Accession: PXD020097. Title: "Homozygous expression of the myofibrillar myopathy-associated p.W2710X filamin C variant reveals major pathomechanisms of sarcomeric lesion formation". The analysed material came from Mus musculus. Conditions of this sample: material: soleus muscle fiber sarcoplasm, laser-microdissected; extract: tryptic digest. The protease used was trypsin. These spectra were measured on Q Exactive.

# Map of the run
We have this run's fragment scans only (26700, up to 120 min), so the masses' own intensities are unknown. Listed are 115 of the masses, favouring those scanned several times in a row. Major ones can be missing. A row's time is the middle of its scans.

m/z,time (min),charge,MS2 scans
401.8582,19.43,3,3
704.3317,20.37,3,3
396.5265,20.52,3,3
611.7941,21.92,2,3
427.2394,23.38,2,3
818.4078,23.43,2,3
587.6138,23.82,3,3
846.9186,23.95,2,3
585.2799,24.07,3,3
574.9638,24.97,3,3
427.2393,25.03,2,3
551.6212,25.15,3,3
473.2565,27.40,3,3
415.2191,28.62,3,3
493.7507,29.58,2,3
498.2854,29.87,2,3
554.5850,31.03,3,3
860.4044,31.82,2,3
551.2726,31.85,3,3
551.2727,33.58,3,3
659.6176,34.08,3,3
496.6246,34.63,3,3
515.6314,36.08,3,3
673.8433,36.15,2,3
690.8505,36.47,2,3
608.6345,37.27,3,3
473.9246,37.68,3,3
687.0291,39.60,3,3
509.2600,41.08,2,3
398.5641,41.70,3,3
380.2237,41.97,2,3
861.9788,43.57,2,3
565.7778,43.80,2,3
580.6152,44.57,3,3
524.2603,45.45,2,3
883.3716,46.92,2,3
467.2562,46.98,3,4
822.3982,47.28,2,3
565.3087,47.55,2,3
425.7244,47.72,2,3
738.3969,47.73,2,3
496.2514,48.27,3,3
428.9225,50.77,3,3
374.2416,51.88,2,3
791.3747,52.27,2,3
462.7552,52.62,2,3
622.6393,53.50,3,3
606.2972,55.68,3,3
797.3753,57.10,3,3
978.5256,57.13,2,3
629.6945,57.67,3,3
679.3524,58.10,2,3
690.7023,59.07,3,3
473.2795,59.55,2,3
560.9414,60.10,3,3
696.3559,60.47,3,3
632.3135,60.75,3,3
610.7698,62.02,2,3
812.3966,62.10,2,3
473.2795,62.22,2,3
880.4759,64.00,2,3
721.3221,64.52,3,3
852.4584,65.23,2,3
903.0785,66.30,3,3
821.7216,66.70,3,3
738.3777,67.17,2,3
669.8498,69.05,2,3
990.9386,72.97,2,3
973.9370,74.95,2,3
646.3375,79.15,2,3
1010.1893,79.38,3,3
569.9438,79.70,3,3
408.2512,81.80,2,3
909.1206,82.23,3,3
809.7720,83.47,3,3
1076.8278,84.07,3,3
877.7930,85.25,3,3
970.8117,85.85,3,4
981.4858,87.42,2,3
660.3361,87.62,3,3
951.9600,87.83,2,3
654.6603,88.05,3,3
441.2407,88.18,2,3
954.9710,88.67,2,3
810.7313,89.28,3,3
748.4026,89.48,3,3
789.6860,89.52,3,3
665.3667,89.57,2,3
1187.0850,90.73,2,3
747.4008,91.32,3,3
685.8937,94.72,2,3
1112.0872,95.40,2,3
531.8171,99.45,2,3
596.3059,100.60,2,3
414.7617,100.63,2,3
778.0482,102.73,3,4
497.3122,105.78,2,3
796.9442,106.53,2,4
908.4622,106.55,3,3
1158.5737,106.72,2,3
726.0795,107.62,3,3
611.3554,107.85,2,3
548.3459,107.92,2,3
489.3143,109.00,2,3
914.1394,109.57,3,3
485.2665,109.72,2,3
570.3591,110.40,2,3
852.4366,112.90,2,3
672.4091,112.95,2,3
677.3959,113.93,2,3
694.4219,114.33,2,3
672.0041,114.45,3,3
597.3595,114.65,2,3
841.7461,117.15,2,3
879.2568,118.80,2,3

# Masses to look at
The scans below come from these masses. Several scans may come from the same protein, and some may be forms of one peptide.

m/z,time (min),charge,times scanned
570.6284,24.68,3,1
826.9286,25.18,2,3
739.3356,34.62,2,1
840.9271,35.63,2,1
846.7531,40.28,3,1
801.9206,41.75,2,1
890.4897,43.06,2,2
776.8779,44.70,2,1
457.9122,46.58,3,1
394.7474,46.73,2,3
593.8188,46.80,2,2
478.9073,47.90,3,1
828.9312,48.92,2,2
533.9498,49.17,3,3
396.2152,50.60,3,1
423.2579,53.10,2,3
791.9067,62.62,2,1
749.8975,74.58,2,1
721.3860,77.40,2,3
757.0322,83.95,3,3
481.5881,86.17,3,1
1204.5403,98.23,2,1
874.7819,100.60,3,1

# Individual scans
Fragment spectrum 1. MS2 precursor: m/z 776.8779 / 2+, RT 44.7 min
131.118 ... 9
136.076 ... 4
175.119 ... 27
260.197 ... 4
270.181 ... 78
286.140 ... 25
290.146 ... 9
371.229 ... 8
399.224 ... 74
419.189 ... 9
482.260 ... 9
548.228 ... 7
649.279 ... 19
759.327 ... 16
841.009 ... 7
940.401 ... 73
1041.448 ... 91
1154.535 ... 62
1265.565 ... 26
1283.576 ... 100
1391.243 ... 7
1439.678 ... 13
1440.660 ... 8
First choice: IK[+27.9949]ELTYQTEEDR
Probability correct: 0.80
Lower-ranked matches: [+27.9949]-IKELTYQTEEDR (0.05)
Too few site-determining ions to place the modification firmly.
Source protein: Myosin-7 (Myh7, Q91Z83)
What each peak is, taking the likeliest candidate:
1283.576  y10
1041.448  y8
270.181  b2
399.224  b3
940.401  y7
1154.535  y9
175.119  y1
1265.565  y10-H2O
286.140  int K[+27.9949]E
649.279  y5
759.327  y6-H2O
1439.678  y11
419.189  y3
290.146  y2
371.229  a3
548.228  y4
136.076  imm. Y

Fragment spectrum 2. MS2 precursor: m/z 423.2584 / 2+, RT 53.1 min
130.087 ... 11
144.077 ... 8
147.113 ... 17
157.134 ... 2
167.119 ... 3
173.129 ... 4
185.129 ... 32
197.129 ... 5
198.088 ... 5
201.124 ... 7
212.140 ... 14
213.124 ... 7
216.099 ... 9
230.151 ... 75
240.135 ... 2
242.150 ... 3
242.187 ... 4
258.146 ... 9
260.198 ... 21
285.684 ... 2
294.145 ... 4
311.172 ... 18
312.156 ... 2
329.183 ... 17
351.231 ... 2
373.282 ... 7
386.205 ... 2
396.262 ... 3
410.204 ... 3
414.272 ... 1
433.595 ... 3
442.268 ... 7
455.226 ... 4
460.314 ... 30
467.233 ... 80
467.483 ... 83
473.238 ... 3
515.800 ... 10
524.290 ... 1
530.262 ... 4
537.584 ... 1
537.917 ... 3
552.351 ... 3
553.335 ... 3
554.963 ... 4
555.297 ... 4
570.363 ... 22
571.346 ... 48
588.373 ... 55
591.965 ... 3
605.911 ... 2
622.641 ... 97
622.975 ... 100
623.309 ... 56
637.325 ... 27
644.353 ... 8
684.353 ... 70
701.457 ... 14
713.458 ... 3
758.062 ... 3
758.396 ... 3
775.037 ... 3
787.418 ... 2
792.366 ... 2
First choice: [+57.0215]-SLQSLLK
Probability correct: 0.85
Lower-ranked matches: nothing close
Source protein: Myosin-7 (Myh7, Q91Z83)
What each peak is:
230.151  a2
588.373  y5
571.346  y5-NH3
460.314  y4
570.363  y5-H2O
260.198  y2
311.172  int LQS-H2O
147.113  y1
329.183  int LQS
701.457  y6
130.087  y1-NH3
258.146  b2
442.268  int LQSL
373.282  y3
455.226  b4-H2O
242.187  y2-H2O
473.238  b4
351.231  y6^2
285.684  y5-H2O^2
386.205  b3
240.135  b2-H2O

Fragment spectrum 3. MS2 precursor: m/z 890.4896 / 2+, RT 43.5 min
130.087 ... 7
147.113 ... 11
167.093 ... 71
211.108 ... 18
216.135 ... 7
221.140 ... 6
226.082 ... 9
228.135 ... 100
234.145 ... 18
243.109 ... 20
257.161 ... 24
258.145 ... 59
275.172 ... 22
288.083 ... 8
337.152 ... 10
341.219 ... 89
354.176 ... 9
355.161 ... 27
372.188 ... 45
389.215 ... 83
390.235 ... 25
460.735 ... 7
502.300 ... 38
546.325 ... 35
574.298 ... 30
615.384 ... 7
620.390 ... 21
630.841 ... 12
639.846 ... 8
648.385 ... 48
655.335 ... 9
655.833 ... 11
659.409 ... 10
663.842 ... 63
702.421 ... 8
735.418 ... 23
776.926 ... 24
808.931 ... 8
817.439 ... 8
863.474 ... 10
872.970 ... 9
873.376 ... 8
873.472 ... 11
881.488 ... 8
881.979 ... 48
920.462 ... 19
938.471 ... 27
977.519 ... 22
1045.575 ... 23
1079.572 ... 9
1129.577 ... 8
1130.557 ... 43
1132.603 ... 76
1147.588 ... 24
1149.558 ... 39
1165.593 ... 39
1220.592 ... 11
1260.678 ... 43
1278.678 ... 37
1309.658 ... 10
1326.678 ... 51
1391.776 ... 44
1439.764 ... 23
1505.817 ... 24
First choice: VQLLH[+57.0215]SQNTSLINQK
Probability correct: 0.90
Lower-ranked matches: nothing close
Source protein: Myosin-7 (Myh7, Q91Z83) (or a close relative)
What each peak is:
228.135  b2
341.219  b3
389.215  y3
1132.603  y10
663.842  y11^2
258.145  y2-NH3
1326.678  y11
881.979  precursor-NH3^2
648.385  b5
372.188  y3-NH3
1391.776  b12
1260.678  b11-H2O
1165.593  b10
502.300  y4
1278.678  b11
574.298  b10-H2O^2
776.926  y13^2
257.161  y2-H2O
1147.588  b10-H2O
1505.817  b13
1045.575  y9
1439.764  y12
735.418  b6
977.519  b8
275.172  y2
620.390  a5
243.109  int QN
211.108  b2-NH3
630.841  b11-H2O^2
147.113  y1
655.833  y11-NH3^2+i
863.474  b7
1309.658  y11-NH3
655.335  y11-NH3^2
702.421  y6
808.931  b14-NH3^2
881.488  precursor-H2O^2
639.846  b11^2
817.439  b14^2
130.087  y1-NH3
615.384  y5

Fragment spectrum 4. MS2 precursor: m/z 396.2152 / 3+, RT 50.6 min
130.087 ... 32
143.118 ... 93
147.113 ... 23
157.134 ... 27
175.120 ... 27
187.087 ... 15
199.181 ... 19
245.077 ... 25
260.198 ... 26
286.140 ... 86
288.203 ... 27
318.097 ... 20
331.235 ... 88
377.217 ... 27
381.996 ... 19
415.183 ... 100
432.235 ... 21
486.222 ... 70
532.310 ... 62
First choice: [+57.0215]-LDEAEQLALK
Probability correct: 0.35
Lower-ranked matches: [+57.0215]-LDEAEQIALK (0.35)
I/L variants: identical fragment masses.
Source protein: Myosin-7 (Myh7, Q91Z83) (or a close relative), if the peptide is right
What each peak is, taking the likeliest candidate:
415.183  b3
143.118  a1
331.235  y3
286.140  b2
486.222  b4
130.087  y1-NH3
260.198  y2
245.077  int DE
147.113  y1

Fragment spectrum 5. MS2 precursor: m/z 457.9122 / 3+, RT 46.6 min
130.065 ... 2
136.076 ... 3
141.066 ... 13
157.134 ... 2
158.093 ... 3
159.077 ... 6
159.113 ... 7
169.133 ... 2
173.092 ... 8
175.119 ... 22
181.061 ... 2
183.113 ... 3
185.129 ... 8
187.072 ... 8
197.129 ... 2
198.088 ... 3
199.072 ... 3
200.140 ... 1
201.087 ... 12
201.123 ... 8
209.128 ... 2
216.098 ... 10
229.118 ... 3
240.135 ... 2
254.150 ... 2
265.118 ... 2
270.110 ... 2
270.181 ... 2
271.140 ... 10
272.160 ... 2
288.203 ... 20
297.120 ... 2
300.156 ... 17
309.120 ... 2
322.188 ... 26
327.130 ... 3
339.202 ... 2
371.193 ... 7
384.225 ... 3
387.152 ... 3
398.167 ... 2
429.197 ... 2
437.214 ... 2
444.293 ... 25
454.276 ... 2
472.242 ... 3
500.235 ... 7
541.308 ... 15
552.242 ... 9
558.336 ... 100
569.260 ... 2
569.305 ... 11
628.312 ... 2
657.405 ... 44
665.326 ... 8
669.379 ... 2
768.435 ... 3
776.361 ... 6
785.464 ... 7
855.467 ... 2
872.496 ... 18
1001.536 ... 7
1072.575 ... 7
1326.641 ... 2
First choice: ADIAESQVNK[+27.9949]LR
Probability correct: 0.90
Lower-ranked matches: nothing close
Source protein: Myosin-7 (Myh7, Q91Z83) (or a close relative)
What each peak is:
558.336  y4
657.405  y5
444.293  y3
175.119  y1
288.203  y2
872.496  y7
300.156  b3
541.308  y4-NH3
201.087  int AE
271.140  int NK[+27.9949]
216.098  int SQ
187.072  b2
201.123  int DI-CO
173.092  int AE-CO
185.129  int IA
371.193  b4
500.235  b5
785.464  y6
1072.575  y9
1001.536  y8
159.077  a2
768.435  y6-NH3
384.225  int NK[+27.9949]L
229.118  int DI
198.088  int SQ-H2O
158.093  y1-NH3
472.242  a5
270.181  int K[+27.9949]L
569.260  b6-H2O
855.467  y7-NH3
429.197  int DIAE
157.134  int IA-CO
272.160  a3

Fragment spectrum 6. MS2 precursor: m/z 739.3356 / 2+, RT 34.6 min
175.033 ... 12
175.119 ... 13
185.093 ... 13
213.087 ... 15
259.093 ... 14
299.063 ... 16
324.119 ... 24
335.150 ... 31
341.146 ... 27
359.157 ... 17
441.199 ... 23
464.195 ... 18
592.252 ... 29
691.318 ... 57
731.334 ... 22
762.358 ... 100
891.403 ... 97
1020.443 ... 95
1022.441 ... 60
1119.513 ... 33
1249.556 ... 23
First choice: QTEVEEAVQEC[+57.0215]R
Probability correct: 0.99
Lower-ranked matches: nothing close
Source protein: Myosin-7 (Myh7, Q91Z83) (or a close relative)
What each peak is:
762.358  y6
891.403  y7
1020.443  y8
691.318  y5
1119.513  y9
335.150  y2
592.252  y4
341.146  b3-H2O
441.199  b4-NH3
464.195  y3
359.157  b3
213.087  b2-NH3
259.093  int EE
175.119  y1

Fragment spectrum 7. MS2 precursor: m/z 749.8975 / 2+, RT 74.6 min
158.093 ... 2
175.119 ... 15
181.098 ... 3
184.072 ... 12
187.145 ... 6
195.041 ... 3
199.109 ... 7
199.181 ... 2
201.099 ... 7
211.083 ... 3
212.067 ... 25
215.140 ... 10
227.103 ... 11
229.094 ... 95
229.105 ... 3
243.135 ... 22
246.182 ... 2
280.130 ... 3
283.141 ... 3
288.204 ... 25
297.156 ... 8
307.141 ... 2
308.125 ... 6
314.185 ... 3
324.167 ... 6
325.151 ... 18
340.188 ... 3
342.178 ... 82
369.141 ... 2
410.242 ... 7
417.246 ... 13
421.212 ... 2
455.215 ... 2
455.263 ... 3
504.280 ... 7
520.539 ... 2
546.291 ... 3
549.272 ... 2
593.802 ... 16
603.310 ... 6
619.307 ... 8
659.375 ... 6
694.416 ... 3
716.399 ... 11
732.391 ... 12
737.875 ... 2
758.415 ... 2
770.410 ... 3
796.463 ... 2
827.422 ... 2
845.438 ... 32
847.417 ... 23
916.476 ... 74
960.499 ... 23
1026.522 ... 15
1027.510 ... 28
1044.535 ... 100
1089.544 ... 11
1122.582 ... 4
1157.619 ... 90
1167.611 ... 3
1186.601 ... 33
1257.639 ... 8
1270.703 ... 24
First choice: NNLLQAELE[+57.0215]ELR
Probability correct: 0.50
Lower-ranked matches: NNLLQAE[+57.0215]LEELR (0.25)
Too few site-determining ions to place the modification firmly.
Source protein: Myosin-7 (Myh7, Q91Z83) (or a close relative), if the peptide is right
What each peak is, taking the likeliest candidate:
1044.535  y8
229.094  b2
1157.619  y9
342.178  b3
916.476  y7
845.438  y6
1027.510  y8-NH3
212.067  b2-NH3
288.204  y2
1270.703  y10
243.135  int EL
325.151  b3-NH3
175.119  y1
1026.522  y8-H2O
417.246  y3
716.399  y5
215.140  int EL-CO
201.099  a2
324.167  b3-H2O
603.310  y4
314.185  a3
455.263  b4
211.083  b2-H2O
827.422  y6-H2O
158.093  y1-NH3

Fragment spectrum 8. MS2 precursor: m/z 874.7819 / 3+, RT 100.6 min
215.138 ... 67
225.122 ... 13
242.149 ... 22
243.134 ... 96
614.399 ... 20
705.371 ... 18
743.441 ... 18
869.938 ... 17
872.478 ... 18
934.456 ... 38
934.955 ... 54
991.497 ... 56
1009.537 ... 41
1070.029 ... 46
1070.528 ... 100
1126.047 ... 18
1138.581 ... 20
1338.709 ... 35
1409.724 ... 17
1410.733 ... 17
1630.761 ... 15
First choice: LELQSALEEAEASLEHEEGK[+27.9949]ILR
Probability correct: 0.85
Lower-ranked matches: nothing close
Source protein: Myosin-7 (Myh7, Q91Z83) (or a close relative)
What each peak is:
1070.528  y19^2+i
243.134  b2
215.138  a2
934.955  y16^2+i
1070.029  y19^2
1009.537  y8
934.456  y16^2
1338.709  y11
242.149  int LQ
1138.581  y9
614.399  y5
743.441  y6
872.478  y7
705.371  y12^2
1410.733  y12+i
1409.724  y12
869.938  y15^2
225.122  b2-H2O

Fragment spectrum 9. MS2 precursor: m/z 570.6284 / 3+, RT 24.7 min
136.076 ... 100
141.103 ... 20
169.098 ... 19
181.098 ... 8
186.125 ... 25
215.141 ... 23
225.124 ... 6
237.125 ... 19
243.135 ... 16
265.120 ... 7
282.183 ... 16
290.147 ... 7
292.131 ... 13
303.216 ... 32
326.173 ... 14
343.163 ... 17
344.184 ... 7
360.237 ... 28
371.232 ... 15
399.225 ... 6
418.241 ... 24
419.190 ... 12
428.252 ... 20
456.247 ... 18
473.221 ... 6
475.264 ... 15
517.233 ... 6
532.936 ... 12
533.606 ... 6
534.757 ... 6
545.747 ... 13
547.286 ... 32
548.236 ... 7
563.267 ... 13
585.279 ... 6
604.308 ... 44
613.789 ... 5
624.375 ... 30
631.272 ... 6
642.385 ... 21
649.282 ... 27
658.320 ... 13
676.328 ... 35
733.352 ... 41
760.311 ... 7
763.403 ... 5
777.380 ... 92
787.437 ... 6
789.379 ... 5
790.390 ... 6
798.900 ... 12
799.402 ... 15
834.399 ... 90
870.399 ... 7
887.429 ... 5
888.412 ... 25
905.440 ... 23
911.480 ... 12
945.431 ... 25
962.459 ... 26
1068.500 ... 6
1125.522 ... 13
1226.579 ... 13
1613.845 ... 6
First choice: [+57.0215]-IKELTYQTEEDRK
Probability correct: 0.45
Lower-ranked matches: IK[+57.0215]ELTYQTEEDRK (0.30)
Too few site-determining ions to place the modification firmly.
Source protein: Myosin-7 (Myh7, Q91Z83), if the peptide is right
What each peak is, taking the likeliest candidate:
136.076  imm. Y
777.380  y6
676.328  y5
303.216  y2
547.286  y4
624.375  b5-H2O
888.412  y7-NH3
418.241  y3
905.440  y7
215.141  int LT
642.385  b5
141.103  b2-H2O^2
428.252  b3
237.125  int TY-CO
282.183  b2-NH3
243.135  int EL
371.232  int KEL
326.173  int ELT-H2O
292.131  int YQ
658.320  y5-H2O
344.184  int ELT
265.120  int TY
1068.500  y8
787.437  b6-H2O
585.279  y9^2
225.124  int EL-H2O
534.757  y8^2
887.429  y7-H2O

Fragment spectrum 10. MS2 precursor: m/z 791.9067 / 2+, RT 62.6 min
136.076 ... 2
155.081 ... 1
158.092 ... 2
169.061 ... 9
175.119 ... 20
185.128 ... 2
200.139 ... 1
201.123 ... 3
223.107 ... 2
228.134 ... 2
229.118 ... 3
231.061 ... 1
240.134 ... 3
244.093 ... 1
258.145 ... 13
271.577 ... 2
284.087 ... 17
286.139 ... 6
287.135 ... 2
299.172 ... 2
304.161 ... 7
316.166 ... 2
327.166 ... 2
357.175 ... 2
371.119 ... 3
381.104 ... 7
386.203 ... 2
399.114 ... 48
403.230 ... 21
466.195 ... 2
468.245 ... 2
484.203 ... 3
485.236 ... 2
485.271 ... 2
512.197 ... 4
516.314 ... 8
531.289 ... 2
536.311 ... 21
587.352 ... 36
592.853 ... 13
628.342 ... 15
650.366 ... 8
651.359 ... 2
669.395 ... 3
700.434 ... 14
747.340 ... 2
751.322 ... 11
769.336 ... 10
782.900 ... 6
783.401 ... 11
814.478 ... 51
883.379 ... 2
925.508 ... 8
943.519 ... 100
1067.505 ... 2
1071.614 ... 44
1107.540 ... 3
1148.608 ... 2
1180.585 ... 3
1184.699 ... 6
First choice: AN[-17.0265]DDLKENIAIVER
Probability correct: 0.75
Lower-ranked matches: nothing close
Source protein: Myosin-7 (Myh7, Q91Z83) (or a close relative), if the peptide is right
What each peak is:
943.519  y8
814.478  y7
399.114  b4
1071.614  y9
587.352  y5
536.311  y9^2
403.230  y3
175.119  y1
284.087  b3
700.434  y6
592.853  y10^2
258.145  int KE
783.401  precursor-NH3^2
751.322  b7-H2O
769.336  b7
169.061  b2
925.508  y8-H2O
516.314  y4
650.366  y11^2
304.161  y2
381.104  b4-H2O
782.900  precursor-H2O^2
1184.699  y10
512.197  b5
1180.585  b11
201.123  int DL-CO
229.118  int DL
371.119  a4
484.203  a5
240.134  int KE-H2O
386.203  y3-NH3
883.379  b8
1067.505  b10
287.135  y2-NH3
299.172  int NIA
357.175  int ENI
485.271  int LKEN
185.128  int IA
158.092  y1-NH3
228.134  int NI
231.061  int DD
244.093  int EN
200.139  int NI-CO

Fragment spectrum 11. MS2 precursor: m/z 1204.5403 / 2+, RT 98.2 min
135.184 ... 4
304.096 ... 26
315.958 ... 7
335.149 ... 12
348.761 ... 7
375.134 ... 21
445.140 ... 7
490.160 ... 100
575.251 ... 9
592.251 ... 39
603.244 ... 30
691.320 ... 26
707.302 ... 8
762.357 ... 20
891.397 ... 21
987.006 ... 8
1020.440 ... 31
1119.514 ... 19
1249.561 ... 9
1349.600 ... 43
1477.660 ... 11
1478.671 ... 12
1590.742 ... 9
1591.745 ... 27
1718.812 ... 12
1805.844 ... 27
Relative to scan 6, this peptide measures about 930.41 Da heavier. The peaks in common include that scan's y2, y4, y5, y6, y7, y8 and y9.
First choice: [+57.0215]-MDADLSQLQTEVEEAVQEC[+57.0215]R
Probability correct: 0.70
Lower-ranked matches: nothing close
Source protein: Myosin-7 (Myh7, Q91Z83), if the peptide is right
What each peak is:
490.160  b4
1349.600  y11
592.251  y4
1020.440  y8
603.244  b5
1805.844  y15
304.096  b2
691.320  y5
891.397  y7
375.134  b3
762.357  y6
1119.514  y9
1478.671  y12+i
335.149  y2
1718.812  y14
1477.660  y12
575.251  a5
1590.742  y13

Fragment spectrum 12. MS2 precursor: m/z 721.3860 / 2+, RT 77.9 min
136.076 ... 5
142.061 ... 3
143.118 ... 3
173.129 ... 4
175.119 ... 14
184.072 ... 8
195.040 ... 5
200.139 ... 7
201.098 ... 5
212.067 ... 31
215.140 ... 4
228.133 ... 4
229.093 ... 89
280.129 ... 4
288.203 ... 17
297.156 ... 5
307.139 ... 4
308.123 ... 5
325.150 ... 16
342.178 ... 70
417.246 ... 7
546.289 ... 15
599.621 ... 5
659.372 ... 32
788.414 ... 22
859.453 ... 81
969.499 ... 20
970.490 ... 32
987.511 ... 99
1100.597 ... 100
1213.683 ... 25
First choice: NNLLQAELEELR
Probability correct: 0.99
Lower-ranked matches: nothing close
Source protein: Myosin-7 (Myh7, Q91Z83) (or a close relative)
What each peak is:
1100.597  y9
987.511  y8
229.093  b2
859.453  y7
342.178  b3
659.372  y5
970.490  y8-NH3
212.067  b2-NH3
1213.683  y10
788.414  y6
969.499  y8-H2O
288.203  y2
325.150  b3-NH3
546.289  y4
175.119  y1
417.246  y3
200.139  int NL-CO
201.098  a2
228.133  int NL

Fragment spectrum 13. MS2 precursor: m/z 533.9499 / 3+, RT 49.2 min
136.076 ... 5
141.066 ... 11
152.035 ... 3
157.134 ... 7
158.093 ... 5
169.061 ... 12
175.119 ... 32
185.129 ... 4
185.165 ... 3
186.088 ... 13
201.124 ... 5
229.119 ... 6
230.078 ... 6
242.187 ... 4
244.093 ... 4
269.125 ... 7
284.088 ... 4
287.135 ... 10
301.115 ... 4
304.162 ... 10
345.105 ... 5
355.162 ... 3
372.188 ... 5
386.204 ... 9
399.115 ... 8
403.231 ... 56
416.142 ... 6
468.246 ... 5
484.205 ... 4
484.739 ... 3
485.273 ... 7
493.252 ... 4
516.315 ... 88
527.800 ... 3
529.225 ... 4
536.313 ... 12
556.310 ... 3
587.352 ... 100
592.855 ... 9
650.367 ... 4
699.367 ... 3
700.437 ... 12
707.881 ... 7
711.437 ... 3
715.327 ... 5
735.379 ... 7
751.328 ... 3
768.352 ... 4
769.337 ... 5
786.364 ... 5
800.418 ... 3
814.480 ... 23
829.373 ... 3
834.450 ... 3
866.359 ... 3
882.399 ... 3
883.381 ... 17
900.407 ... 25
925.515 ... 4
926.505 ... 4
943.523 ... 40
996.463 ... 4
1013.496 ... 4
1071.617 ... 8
First choice: ANDDLKENIAIVER
Probability correct: 0.99
Lower-ranked matches: nothing close
Source protein: Myosin-7 (Myh7, Q91Z83) (or a close relative)
What each peak is:
587.352  y5
516.315  y4
403.231  y3
943.523  y8
175.119  y1
900.407  b8
814.480  y7
883.381  b8-NH3
186.088  b2
169.061  b2-NH3
536.313  y9^2
700.437  y6
304.162  y2
287.135  y2-NH3
386.204  y3-NH3
592.855  y10^2
399.115  b4-NH3
1071.617  y9
485.273  int LKEN
707.881  y12^2
157.134  int IA-CO
230.078  int ND
416.142  b4
229.119  int DL
158.093  a2
786.364  b7
345.105  int NDD
769.337  b7-NH3
201.124  int DL-CO
372.188  int KEN
185.129  int IA
242.187  int LK
768.352  b7-H2O
284.088  b3-NH3
650.367  y11^2
996.463  b9-NH3
244.093  int EN
301.115  b3
529.225  b5
1013.496  b9
926.505  y8-NH3
925.515  y8-H2O
699.367  y12-NH3^2
527.800  y9-NH3^2
800.418  precursor^2
882.399  b8-H2O

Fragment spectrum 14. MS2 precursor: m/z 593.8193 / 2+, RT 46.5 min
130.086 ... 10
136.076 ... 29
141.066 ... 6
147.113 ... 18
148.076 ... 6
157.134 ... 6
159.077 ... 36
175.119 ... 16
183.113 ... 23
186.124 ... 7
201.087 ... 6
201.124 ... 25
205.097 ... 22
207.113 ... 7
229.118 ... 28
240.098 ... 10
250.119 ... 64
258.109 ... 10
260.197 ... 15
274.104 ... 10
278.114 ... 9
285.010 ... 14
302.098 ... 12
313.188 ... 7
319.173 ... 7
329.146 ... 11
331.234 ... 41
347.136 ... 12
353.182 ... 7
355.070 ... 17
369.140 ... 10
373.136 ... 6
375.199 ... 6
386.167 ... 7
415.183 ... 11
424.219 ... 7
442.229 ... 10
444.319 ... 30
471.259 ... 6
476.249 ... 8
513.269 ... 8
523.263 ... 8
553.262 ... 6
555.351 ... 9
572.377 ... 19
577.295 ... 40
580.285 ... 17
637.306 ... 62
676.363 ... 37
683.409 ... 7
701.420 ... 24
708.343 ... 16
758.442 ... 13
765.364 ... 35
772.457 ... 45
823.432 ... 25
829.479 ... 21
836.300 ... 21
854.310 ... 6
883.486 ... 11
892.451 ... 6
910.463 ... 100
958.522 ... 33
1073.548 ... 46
First choice: LDE[+57.0215]AEQLALK
Probability correct: 0.35
Lower-ranked matches: LDE[+57.0215]AEQIALK (0.35)
I/L variants: identical fragment masses.
Source protein: Myosin-7 (Myh7, Q91Z83) (or a close relative), if the peptide is right
What each peak is, taking the likeliest candidate:
1073.548  y9
772.457  y7
331.234  y3
958.522  y8
444.319  y4
229.118  b2
201.124  a2
701.420  y6
572.377  y5
147.113  y1
260.197  y2
329.146  int AEQ
415.183  b3
442.229  int AEQL
130.086  y1-NH3
555.351  y5-NH3
683.409  y6-H2O
313.188  int QLA
373.136  int DE[+57.0215]A

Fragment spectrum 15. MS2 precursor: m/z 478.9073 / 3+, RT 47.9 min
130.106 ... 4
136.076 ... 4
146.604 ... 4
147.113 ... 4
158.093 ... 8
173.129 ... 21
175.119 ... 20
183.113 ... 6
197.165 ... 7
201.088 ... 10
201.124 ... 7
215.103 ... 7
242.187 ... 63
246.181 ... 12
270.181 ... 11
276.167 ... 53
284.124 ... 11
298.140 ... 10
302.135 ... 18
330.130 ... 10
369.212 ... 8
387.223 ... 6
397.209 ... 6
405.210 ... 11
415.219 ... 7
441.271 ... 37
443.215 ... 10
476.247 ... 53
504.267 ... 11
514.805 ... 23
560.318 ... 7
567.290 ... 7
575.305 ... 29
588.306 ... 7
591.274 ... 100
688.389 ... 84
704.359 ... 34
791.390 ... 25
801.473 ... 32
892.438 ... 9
First choice: VDSLQTSLDAETR
Probability correct: 0.99
Lower-ranked matches: nothing close
Source protein: Myosin-7 (Myh7, Q91Z83) (or a close relative)
What each peak is:
591.274  y5
276.167  y2
476.247  y4
704.359  y6
791.390  y7
173.129  int SL-CO
175.119  y1
302.135  b3
284.124  b3-H2O
405.210  y3
201.088  int AE
892.438  y8
158.093  y1-NH3
215.103  b2
201.124  int SL
567.290  y10^2
415.219  b4
183.113  int SL-H2O
387.223  a4
397.209  b4-H2O

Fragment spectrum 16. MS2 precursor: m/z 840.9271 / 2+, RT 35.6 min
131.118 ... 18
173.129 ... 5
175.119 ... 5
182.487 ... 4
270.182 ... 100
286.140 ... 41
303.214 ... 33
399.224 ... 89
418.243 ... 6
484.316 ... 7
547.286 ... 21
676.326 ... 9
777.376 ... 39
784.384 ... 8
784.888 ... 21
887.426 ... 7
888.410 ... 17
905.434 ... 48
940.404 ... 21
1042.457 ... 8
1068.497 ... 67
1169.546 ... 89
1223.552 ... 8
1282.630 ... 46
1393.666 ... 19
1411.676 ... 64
First choice: IK[+27.9949]ELTYQTEEDRK
Probability correct: 0.85
Lower-ranked matches: nothing close
Source protein: Myosin-7 (Myh7, Q91Z83)
What each peak is:
270.182  b2
399.224  b3
1169.546  y9
1068.497  y8
1411.676  y11
905.434  y7
1282.630  y10
286.140  int K[+27.9949]E
777.376  y6
303.214  y2
547.286  y4
1393.666  y11-H2O
888.410  y7-NH3
676.326  y5
784.384  y12^2
887.426  y7-H2O
418.243  y3

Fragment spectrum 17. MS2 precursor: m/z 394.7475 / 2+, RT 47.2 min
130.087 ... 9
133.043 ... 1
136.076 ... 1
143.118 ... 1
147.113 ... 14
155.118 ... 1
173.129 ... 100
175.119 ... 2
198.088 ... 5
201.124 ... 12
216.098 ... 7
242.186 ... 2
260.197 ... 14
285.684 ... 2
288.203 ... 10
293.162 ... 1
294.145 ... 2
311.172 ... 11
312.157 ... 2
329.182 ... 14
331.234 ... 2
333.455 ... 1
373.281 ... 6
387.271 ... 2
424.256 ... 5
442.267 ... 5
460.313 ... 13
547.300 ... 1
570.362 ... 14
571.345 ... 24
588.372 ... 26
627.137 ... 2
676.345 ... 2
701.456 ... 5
Compared with scan 2, this peptide measures about 57.02 Da lighter. Recurring here: that scan's y1, y2, y3, y4, y5 and y6. Shifted by that mass: scan 2's b2 to 201.124, b3 to 329.182.
First choice: SLQSLLK
Probability correct: 0.99
Lower-ranked matches: nothing close
Source protein: Myosin-7 (Myh7, Q91Z83)
What each peak is:
173.129  a2
588.372  y5
571.345  y5-NH3
260.197  y2
147.113  y1
329.182  b3
570.362  y5-H2O
460.313  y4
201.124  b2
311.172  b3-H2O
130.087  y1-NH3
216.098  int QS
373.281  y3
198.088  int QS-H2O
701.456  y6
442.267  int LQSL
285.684  y5-H2O^2
242.186  y2-H2O
312.157  b3-NH3

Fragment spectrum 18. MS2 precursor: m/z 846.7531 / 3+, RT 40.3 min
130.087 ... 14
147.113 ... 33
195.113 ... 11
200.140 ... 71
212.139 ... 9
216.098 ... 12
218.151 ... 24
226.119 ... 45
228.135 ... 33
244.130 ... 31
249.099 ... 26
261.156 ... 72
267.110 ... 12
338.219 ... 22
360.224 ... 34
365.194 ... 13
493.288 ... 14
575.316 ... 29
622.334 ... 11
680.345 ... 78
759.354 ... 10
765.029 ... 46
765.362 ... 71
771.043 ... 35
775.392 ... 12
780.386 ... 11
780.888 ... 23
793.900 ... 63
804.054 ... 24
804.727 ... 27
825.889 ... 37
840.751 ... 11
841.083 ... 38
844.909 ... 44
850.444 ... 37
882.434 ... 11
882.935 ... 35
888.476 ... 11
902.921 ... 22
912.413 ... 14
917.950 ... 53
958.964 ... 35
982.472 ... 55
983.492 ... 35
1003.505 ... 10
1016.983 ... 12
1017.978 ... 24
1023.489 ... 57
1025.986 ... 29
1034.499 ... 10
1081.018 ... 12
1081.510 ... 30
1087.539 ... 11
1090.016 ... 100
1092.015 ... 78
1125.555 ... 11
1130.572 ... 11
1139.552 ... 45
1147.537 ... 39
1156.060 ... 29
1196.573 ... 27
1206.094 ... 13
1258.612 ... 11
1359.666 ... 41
First choice: KVQHELDEAEERADIAESQVNK
Probability correct: 0.99
Lower-ranked matches: nothing close
Source protein: Myosin-7 (Myh7, Q91Z83) (or a close relative)
What each peak is:
1090.016  b19^2
680.345  y12^2
1092.015  y19^2
261.156  y2
200.140  int VQ-CO
1023.489  y18^2
982.472  b17^2
917.950  b16^2
1139.552  b20^2
844.909  y15^2
1147.537  y20-NH3^2
841.083  precursor-NH3^3
825.889  b14^2
850.444  b7
958.964  y17^2
360.224  y3
147.113  y1
228.135  int VQ
244.130  y2-NH3
1081.510  b19-NH3^2
575.316  y5
1025.986  b18^2
1196.573  b21^2
249.099  int HE-H2O
804.054  y21^3
338.219  b3-H2O
130.087  y1-NH3
493.288  b4
365.194  int VQH
1016.983  b18-H2O^2
267.110  int HE
775.392  y7
1081.018  b19-H2O^2
216.098  int SQ
780.386  y14^2
840.751  precursor-H2O^3
882.434  b15^2
622.334  b5
888.476  y8
1003.505  y9

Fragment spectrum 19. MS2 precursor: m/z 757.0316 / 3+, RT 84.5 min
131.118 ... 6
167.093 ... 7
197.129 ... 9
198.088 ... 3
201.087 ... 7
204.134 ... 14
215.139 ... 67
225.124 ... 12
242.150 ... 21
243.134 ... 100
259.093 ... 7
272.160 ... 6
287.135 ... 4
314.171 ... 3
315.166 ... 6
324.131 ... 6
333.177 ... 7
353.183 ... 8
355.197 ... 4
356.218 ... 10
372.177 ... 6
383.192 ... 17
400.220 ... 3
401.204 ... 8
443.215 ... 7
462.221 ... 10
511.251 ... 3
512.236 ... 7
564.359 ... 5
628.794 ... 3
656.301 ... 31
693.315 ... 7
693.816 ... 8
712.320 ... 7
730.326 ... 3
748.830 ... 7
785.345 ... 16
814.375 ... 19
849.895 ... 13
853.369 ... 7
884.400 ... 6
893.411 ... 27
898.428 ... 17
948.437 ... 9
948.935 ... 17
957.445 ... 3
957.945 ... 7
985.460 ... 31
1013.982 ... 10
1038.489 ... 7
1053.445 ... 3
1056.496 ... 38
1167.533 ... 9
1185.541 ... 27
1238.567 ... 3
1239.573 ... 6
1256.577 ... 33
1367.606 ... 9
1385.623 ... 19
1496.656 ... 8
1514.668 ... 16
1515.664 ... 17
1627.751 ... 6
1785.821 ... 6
Against scan 8, this peptide measures about 353.25 Da lighter. Recurring here: scan 8's b2. Shifted by that mass, divided by the ion's charge: that scan's y8 to 656.301 (y5 here), y9 to 785.345 (y6 here), y11 to 985.460 (y8 here), y12 to 1056.496 (y9 here), y15^2 to 693.315 (y12^2 here).
First choice: LELQSALEEAEASLEH[+57.0215]EEGK
Probability correct: 0.90
Lower-ranked matches: nothing close
Source protein: Myosin-7 (Myh7, Q91Z83) (or a close relative)
What each peak is:
243.134  b2
215.139  a2
1056.496  y9
1256.577  y11
985.460  y8
656.301  y5
1185.541  y10
893.411  y16^2
242.150  int LQ
1385.623  y12
814.375  y14^2
898.428  y7
1515.664  y13+i
948.935  y17-NH3^2
785.345  y6
1514.668  y13
204.134  y2
849.895  y15^2
225.124  b2-H2O
1013.982  y18^2
462.221  y4
356.218  b3
1167.533  y10-H2O
948.437  y17-H2O^2
1367.606  y12-H2O
401.204  int SALE
1496.656  y13-H2O
693.816  y12^2+i
748.830  y13-H2O^2
333.177  y3
259.093  int EE
167.093  y3^2
1038.489  y9-H2O
443.215  int ALEE
693.315  y12^2
201.087  int EA
1627.751  y14
315.166  y3-H2O
372.177  int LEE
1785.821  y16
272.160  int SAL
324.131  int EH[+57.0215]
884.400  y16-H2O^2
287.135  int QSA
400.220  int LQSA
628.794  y11^2
957.445  y17^2
1238.567  y11-H2O
314.171  int ALE

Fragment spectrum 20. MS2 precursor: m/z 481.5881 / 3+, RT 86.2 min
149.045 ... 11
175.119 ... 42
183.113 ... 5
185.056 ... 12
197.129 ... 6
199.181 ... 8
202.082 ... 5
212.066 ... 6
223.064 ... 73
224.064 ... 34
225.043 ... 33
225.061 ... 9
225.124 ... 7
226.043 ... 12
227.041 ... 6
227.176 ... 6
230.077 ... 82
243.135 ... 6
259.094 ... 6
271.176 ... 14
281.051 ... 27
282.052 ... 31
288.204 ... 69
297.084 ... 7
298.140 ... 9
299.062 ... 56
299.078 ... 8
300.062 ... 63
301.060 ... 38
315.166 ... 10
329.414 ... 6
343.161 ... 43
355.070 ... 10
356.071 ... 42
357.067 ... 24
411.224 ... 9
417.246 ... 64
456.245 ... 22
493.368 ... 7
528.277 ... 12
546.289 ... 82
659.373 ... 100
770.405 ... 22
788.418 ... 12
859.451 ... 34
Against scan 12, this peptide measures about 0.99 Da heavier. Recurring here: that scan's y1, y2, y3, y4, y5, y6 and y7. Shifted by that mass: scan 12's b2 to 230.077, b3 to 343.161.
First choice: N[+0.9840]NLLQAELEELR
Probability correct: 0.60
Lower-ranked matches: NN[+0.9840]LLQAELEELR (0.35)
Too few site-determining ions to place the modification firmly.
Source protein: Myosin-7 (Myh7, Q91Z83) (or a close relative)
What each peak is, taking the likeliest candidate:
659.373  y5
546.289  y4
230.077  b2
288.204  y2
417.246  y3
343.161  b3
175.119  y1
859.451  y7
770.405  y6-H2O
456.245  b4
271.176  y2-NH3
528.277  y4-H2O
788.418  y6
315.166  a3
199.181  int LL-CO
225.124  int EL-H2O
227.176  int LL
212.066  b2-H2O
243.135  int EL
259.094  int EE
202.082  a2

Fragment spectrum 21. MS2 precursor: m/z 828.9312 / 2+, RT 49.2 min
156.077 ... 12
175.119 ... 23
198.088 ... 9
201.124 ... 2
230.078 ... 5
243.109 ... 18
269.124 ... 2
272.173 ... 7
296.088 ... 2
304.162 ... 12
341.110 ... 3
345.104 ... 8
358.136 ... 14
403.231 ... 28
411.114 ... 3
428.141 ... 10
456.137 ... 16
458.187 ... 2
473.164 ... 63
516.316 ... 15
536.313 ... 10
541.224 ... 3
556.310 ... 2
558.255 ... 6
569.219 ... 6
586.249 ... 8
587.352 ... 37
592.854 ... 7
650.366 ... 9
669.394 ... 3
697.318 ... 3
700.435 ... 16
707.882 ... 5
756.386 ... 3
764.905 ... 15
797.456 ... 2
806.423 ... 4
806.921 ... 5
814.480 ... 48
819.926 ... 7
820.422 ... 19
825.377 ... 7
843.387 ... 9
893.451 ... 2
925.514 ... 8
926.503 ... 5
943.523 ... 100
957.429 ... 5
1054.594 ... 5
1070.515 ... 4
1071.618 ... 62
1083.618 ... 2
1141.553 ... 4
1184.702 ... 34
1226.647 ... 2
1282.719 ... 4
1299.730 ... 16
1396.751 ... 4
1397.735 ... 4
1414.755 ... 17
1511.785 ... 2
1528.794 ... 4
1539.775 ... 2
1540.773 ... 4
Against scan 13, this peptide measures about 57.02 Da heavier. The peaks in common include that scan's y6, y7, y8, y9, y9^2, y10^2, y11^2 and y12^2. Shifted by that mass: scan 13's b2 to 243.109, b3 to 358.136, b4 to 473.164, b5 to 586.249, b7 to 843.387.
First choice: [+57.0215]-ANDDLKENIAIVER
Probability correct: 0.70
Lower-ranked matches: nothing close
Source protein: Myosin-7 (Myh7, Q91Z83) (or a close relative), if the peptide is right
What each peak is:
943.523  y8
473.164  b4
1071.618  y9
814.480  y7
587.352  y5
1184.702  y10
403.231  y3
175.119  y1
820.422  precursor-NH3^2
243.109  b2
1414.755  y12
700.435  y6
1299.730  y11
456.137  b4-NH3
764.905  y13^2
516.316  y4
358.136  b3
304.162  y2
536.313  y9^2
843.387  b7
650.366  y11^2
925.514  y8-H2O
586.249  b5
345.104  int NDD
819.926  precursor-H2O^2
825.377  b7-H2O
592.854  y10^2
569.219  b5-NH3
558.255  a5
707.882  y12^2
957.429  b8
1054.594  y9-NH3
230.078  int ND
926.503  y8-NH3
1070.515  b9
1397.735  y12-NH3
1528.794  y13
1396.751  y12-H2O
1141.553  b10
341.110  b3-NH3
756.386  y13-NH3^2
697.318  b6-NH3
1511.785  y13-NH3
797.456  y7-NH3
458.187  int NDDL

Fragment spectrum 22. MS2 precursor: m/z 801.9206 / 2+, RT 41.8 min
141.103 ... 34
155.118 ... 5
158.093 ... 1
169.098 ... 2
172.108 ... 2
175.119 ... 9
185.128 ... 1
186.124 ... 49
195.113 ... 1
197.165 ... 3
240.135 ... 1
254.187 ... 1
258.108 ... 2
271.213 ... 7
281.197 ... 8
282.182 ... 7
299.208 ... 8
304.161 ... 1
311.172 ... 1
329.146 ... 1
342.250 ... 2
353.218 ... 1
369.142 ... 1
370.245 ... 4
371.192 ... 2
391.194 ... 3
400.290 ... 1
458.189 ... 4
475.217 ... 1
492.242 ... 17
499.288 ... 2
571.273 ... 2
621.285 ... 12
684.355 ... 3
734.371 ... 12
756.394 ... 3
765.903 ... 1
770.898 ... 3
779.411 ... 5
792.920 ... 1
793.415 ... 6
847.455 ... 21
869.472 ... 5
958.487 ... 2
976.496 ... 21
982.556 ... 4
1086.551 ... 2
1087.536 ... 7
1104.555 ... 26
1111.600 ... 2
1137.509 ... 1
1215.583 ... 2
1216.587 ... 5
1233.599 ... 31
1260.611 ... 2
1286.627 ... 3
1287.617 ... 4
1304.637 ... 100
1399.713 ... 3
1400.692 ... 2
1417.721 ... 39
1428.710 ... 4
First choice: [+57.0215]-KLAEQELIETSER
Probability correct: 0.85
Lower-ranked matches: nothing close
Source protein: Myosin-7 (Myh7, Q91Z83) (or a close relative)
What each peak is:
1304.637  y11
186.124  b1
1417.721  y12
1233.599  y10
1104.555  y9
847.455  y7
976.496  y8
492.242  y4
734.371  y6
621.285  y5
175.119  y1
281.197  b2-H2O
299.208  b2
282.182  b2-NH3
271.213  a2
1087.536  y9-NH3
793.415  precursor-NH3^2
869.472  b7
982.556  b8
1287.617  y11-NH3
458.189  int AEQE
370.245  b3
756.394  b6
1286.627  y11-H2O
1399.713  y12-H2O
391.194  y3
499.288  b4
1400.692  y12-NH3
958.487  y8-H2O
1111.600  b9
1086.551  y9-H2O
1215.583  y10-H2O
342.250  a3
258.108  int EQ
371.192  int QEL
158.093  y1-NH3
792.920  precursor-H2O^2
329.146  int AEQ
304.161  y2
353.218  b3-NH3
185.128  int LA
475.217  y4-NH3

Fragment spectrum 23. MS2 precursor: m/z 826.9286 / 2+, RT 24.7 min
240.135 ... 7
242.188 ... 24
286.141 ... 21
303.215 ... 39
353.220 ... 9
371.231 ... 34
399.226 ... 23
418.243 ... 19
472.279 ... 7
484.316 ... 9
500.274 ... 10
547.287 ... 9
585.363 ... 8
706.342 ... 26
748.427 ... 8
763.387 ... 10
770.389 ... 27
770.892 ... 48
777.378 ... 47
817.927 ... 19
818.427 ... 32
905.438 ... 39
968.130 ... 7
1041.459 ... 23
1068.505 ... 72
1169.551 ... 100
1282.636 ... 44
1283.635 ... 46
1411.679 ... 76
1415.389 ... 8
Against scan 16, the neutral mass is about 28.00 Da lighter. Recurring here: that scan's y3, y4, y6, y7, y8, y9, y10 and y11. Shifted by that mass, divided by the ion's charge: scan 16's b2 to 242.188, b3 to 371.231, y12^2 to 770.389.
First choice: IKELTYQTEEDRK
Probability correct: 0.99
Lower-ranked matches: nothing close
Source protein: Myosin-7 (Myh7, Q91Z83)
What each peak is:
1169.551  y9
1411.679  y11
1068.505  y8
770.892  y12^2+i
777.378  y6
1283.635  y10+i
1282.636  y10
303.215  y2
905.438  y7
371.231  b3
818.427  precursor-NH3^2
770.389  y12^2
706.342  y11^2
242.188  b2
418.243  y3
817.927  precursor-H2O^2
547.287  y4
353.220  b3-H2O
484.316  b4
748.427  b6
585.363  b5
472.279  int KELT

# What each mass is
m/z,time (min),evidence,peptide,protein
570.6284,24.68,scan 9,[+57.0215]-IKELTYQTEEDRK (only a guess),"Myh7, if the peptide is right"
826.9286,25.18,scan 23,IKELTYQTEEDRK,Myh7
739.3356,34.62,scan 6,QTEVEEAVQEC[+57.0215]R,Myh7 (or a close relative)
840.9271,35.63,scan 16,IK[+27.9949]ELTYQTEEDRK,Myh7
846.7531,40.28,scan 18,KVQHELDEAEERADIAESQVNK,Myh7 (or a close relative)
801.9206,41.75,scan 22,[+57.0215]-KLAEQELIETSER,Myh7 (or a close relative)
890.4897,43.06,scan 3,VQLLH[+57.0215]SQNTSLINQK,Myh7 (or a close relative)
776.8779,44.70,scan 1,IK[+27.9949]ELTYQTEEDR (site uncertain),Myh7
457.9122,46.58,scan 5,ADIAESQVNK[+27.9949]LR,Myh7 (or a close relative)
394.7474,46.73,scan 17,SLQSLLK,Myh7
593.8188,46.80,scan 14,LDE[+57.0215]AEQLALK (only a guess),"Myh7 (or a close relative), if the peptide is right"
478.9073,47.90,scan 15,VDSLQTSLDAETR,Myh7 (or a close relative)
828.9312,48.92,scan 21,[+57.0215]-ANDDLKENIAIVER (uncertain),"Myh7 (or a close relative), if the peptide is right"
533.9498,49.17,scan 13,ANDDLKENIAIVER,Myh7 (or a close relative)
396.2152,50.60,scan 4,[+57.0215]-LDEAEQLALK (only a guess),"Myh7 (or a close relative), if the peptide is right"
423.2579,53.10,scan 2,[+57.0215]-SLQSLLK,Myh7
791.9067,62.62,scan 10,AN[-17.0265]DDLKENIAIVER (uncertain),"Myh7 (or a close relative), if the peptide is right"
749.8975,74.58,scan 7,NNLLQAELE[+57.0215]ELR (only a guess),"Myh7 (or a close relative), if the peptide is right"
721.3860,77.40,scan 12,NNLLQAELEELR,Myh7 (or a close relative)
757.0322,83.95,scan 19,LELQSALEEAEASLEH[+57.0215]EEGK,Myh7 (or a close relative)
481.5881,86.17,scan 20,N[+0.9840]NLLQAELEELR (site uncertain),Myh7 (or a close relative)
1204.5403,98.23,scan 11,[+57.0215]-MDADLSQLQTEVEEAVQEC[+57.0215]R (uncertain),"Myh7, if the peptide is right"
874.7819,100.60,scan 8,LELQSALEEAEASLEHEEGK[+27.9949]ILR,Myh7 (or a close relative)

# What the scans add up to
- Scans 1, 2, 3, 5, 6, 8, 12, 13, 15, 16, 17, 18, 19, 20, 22 and 23: 13 peptides of Myosin-7 (Myh7, Q91Z83). These scans cover residues 1538-1560, 1594-1606, 1645-1651, 1663-1676, 1678-1689, 1700-1727, 1738-1749, 1847-1859 and 1898-1921 of its 1935 residues. 10 of the peptides could also come from a close relative. Scans 4, 7, 9, 10, 11, 14 and 21 may belong here too.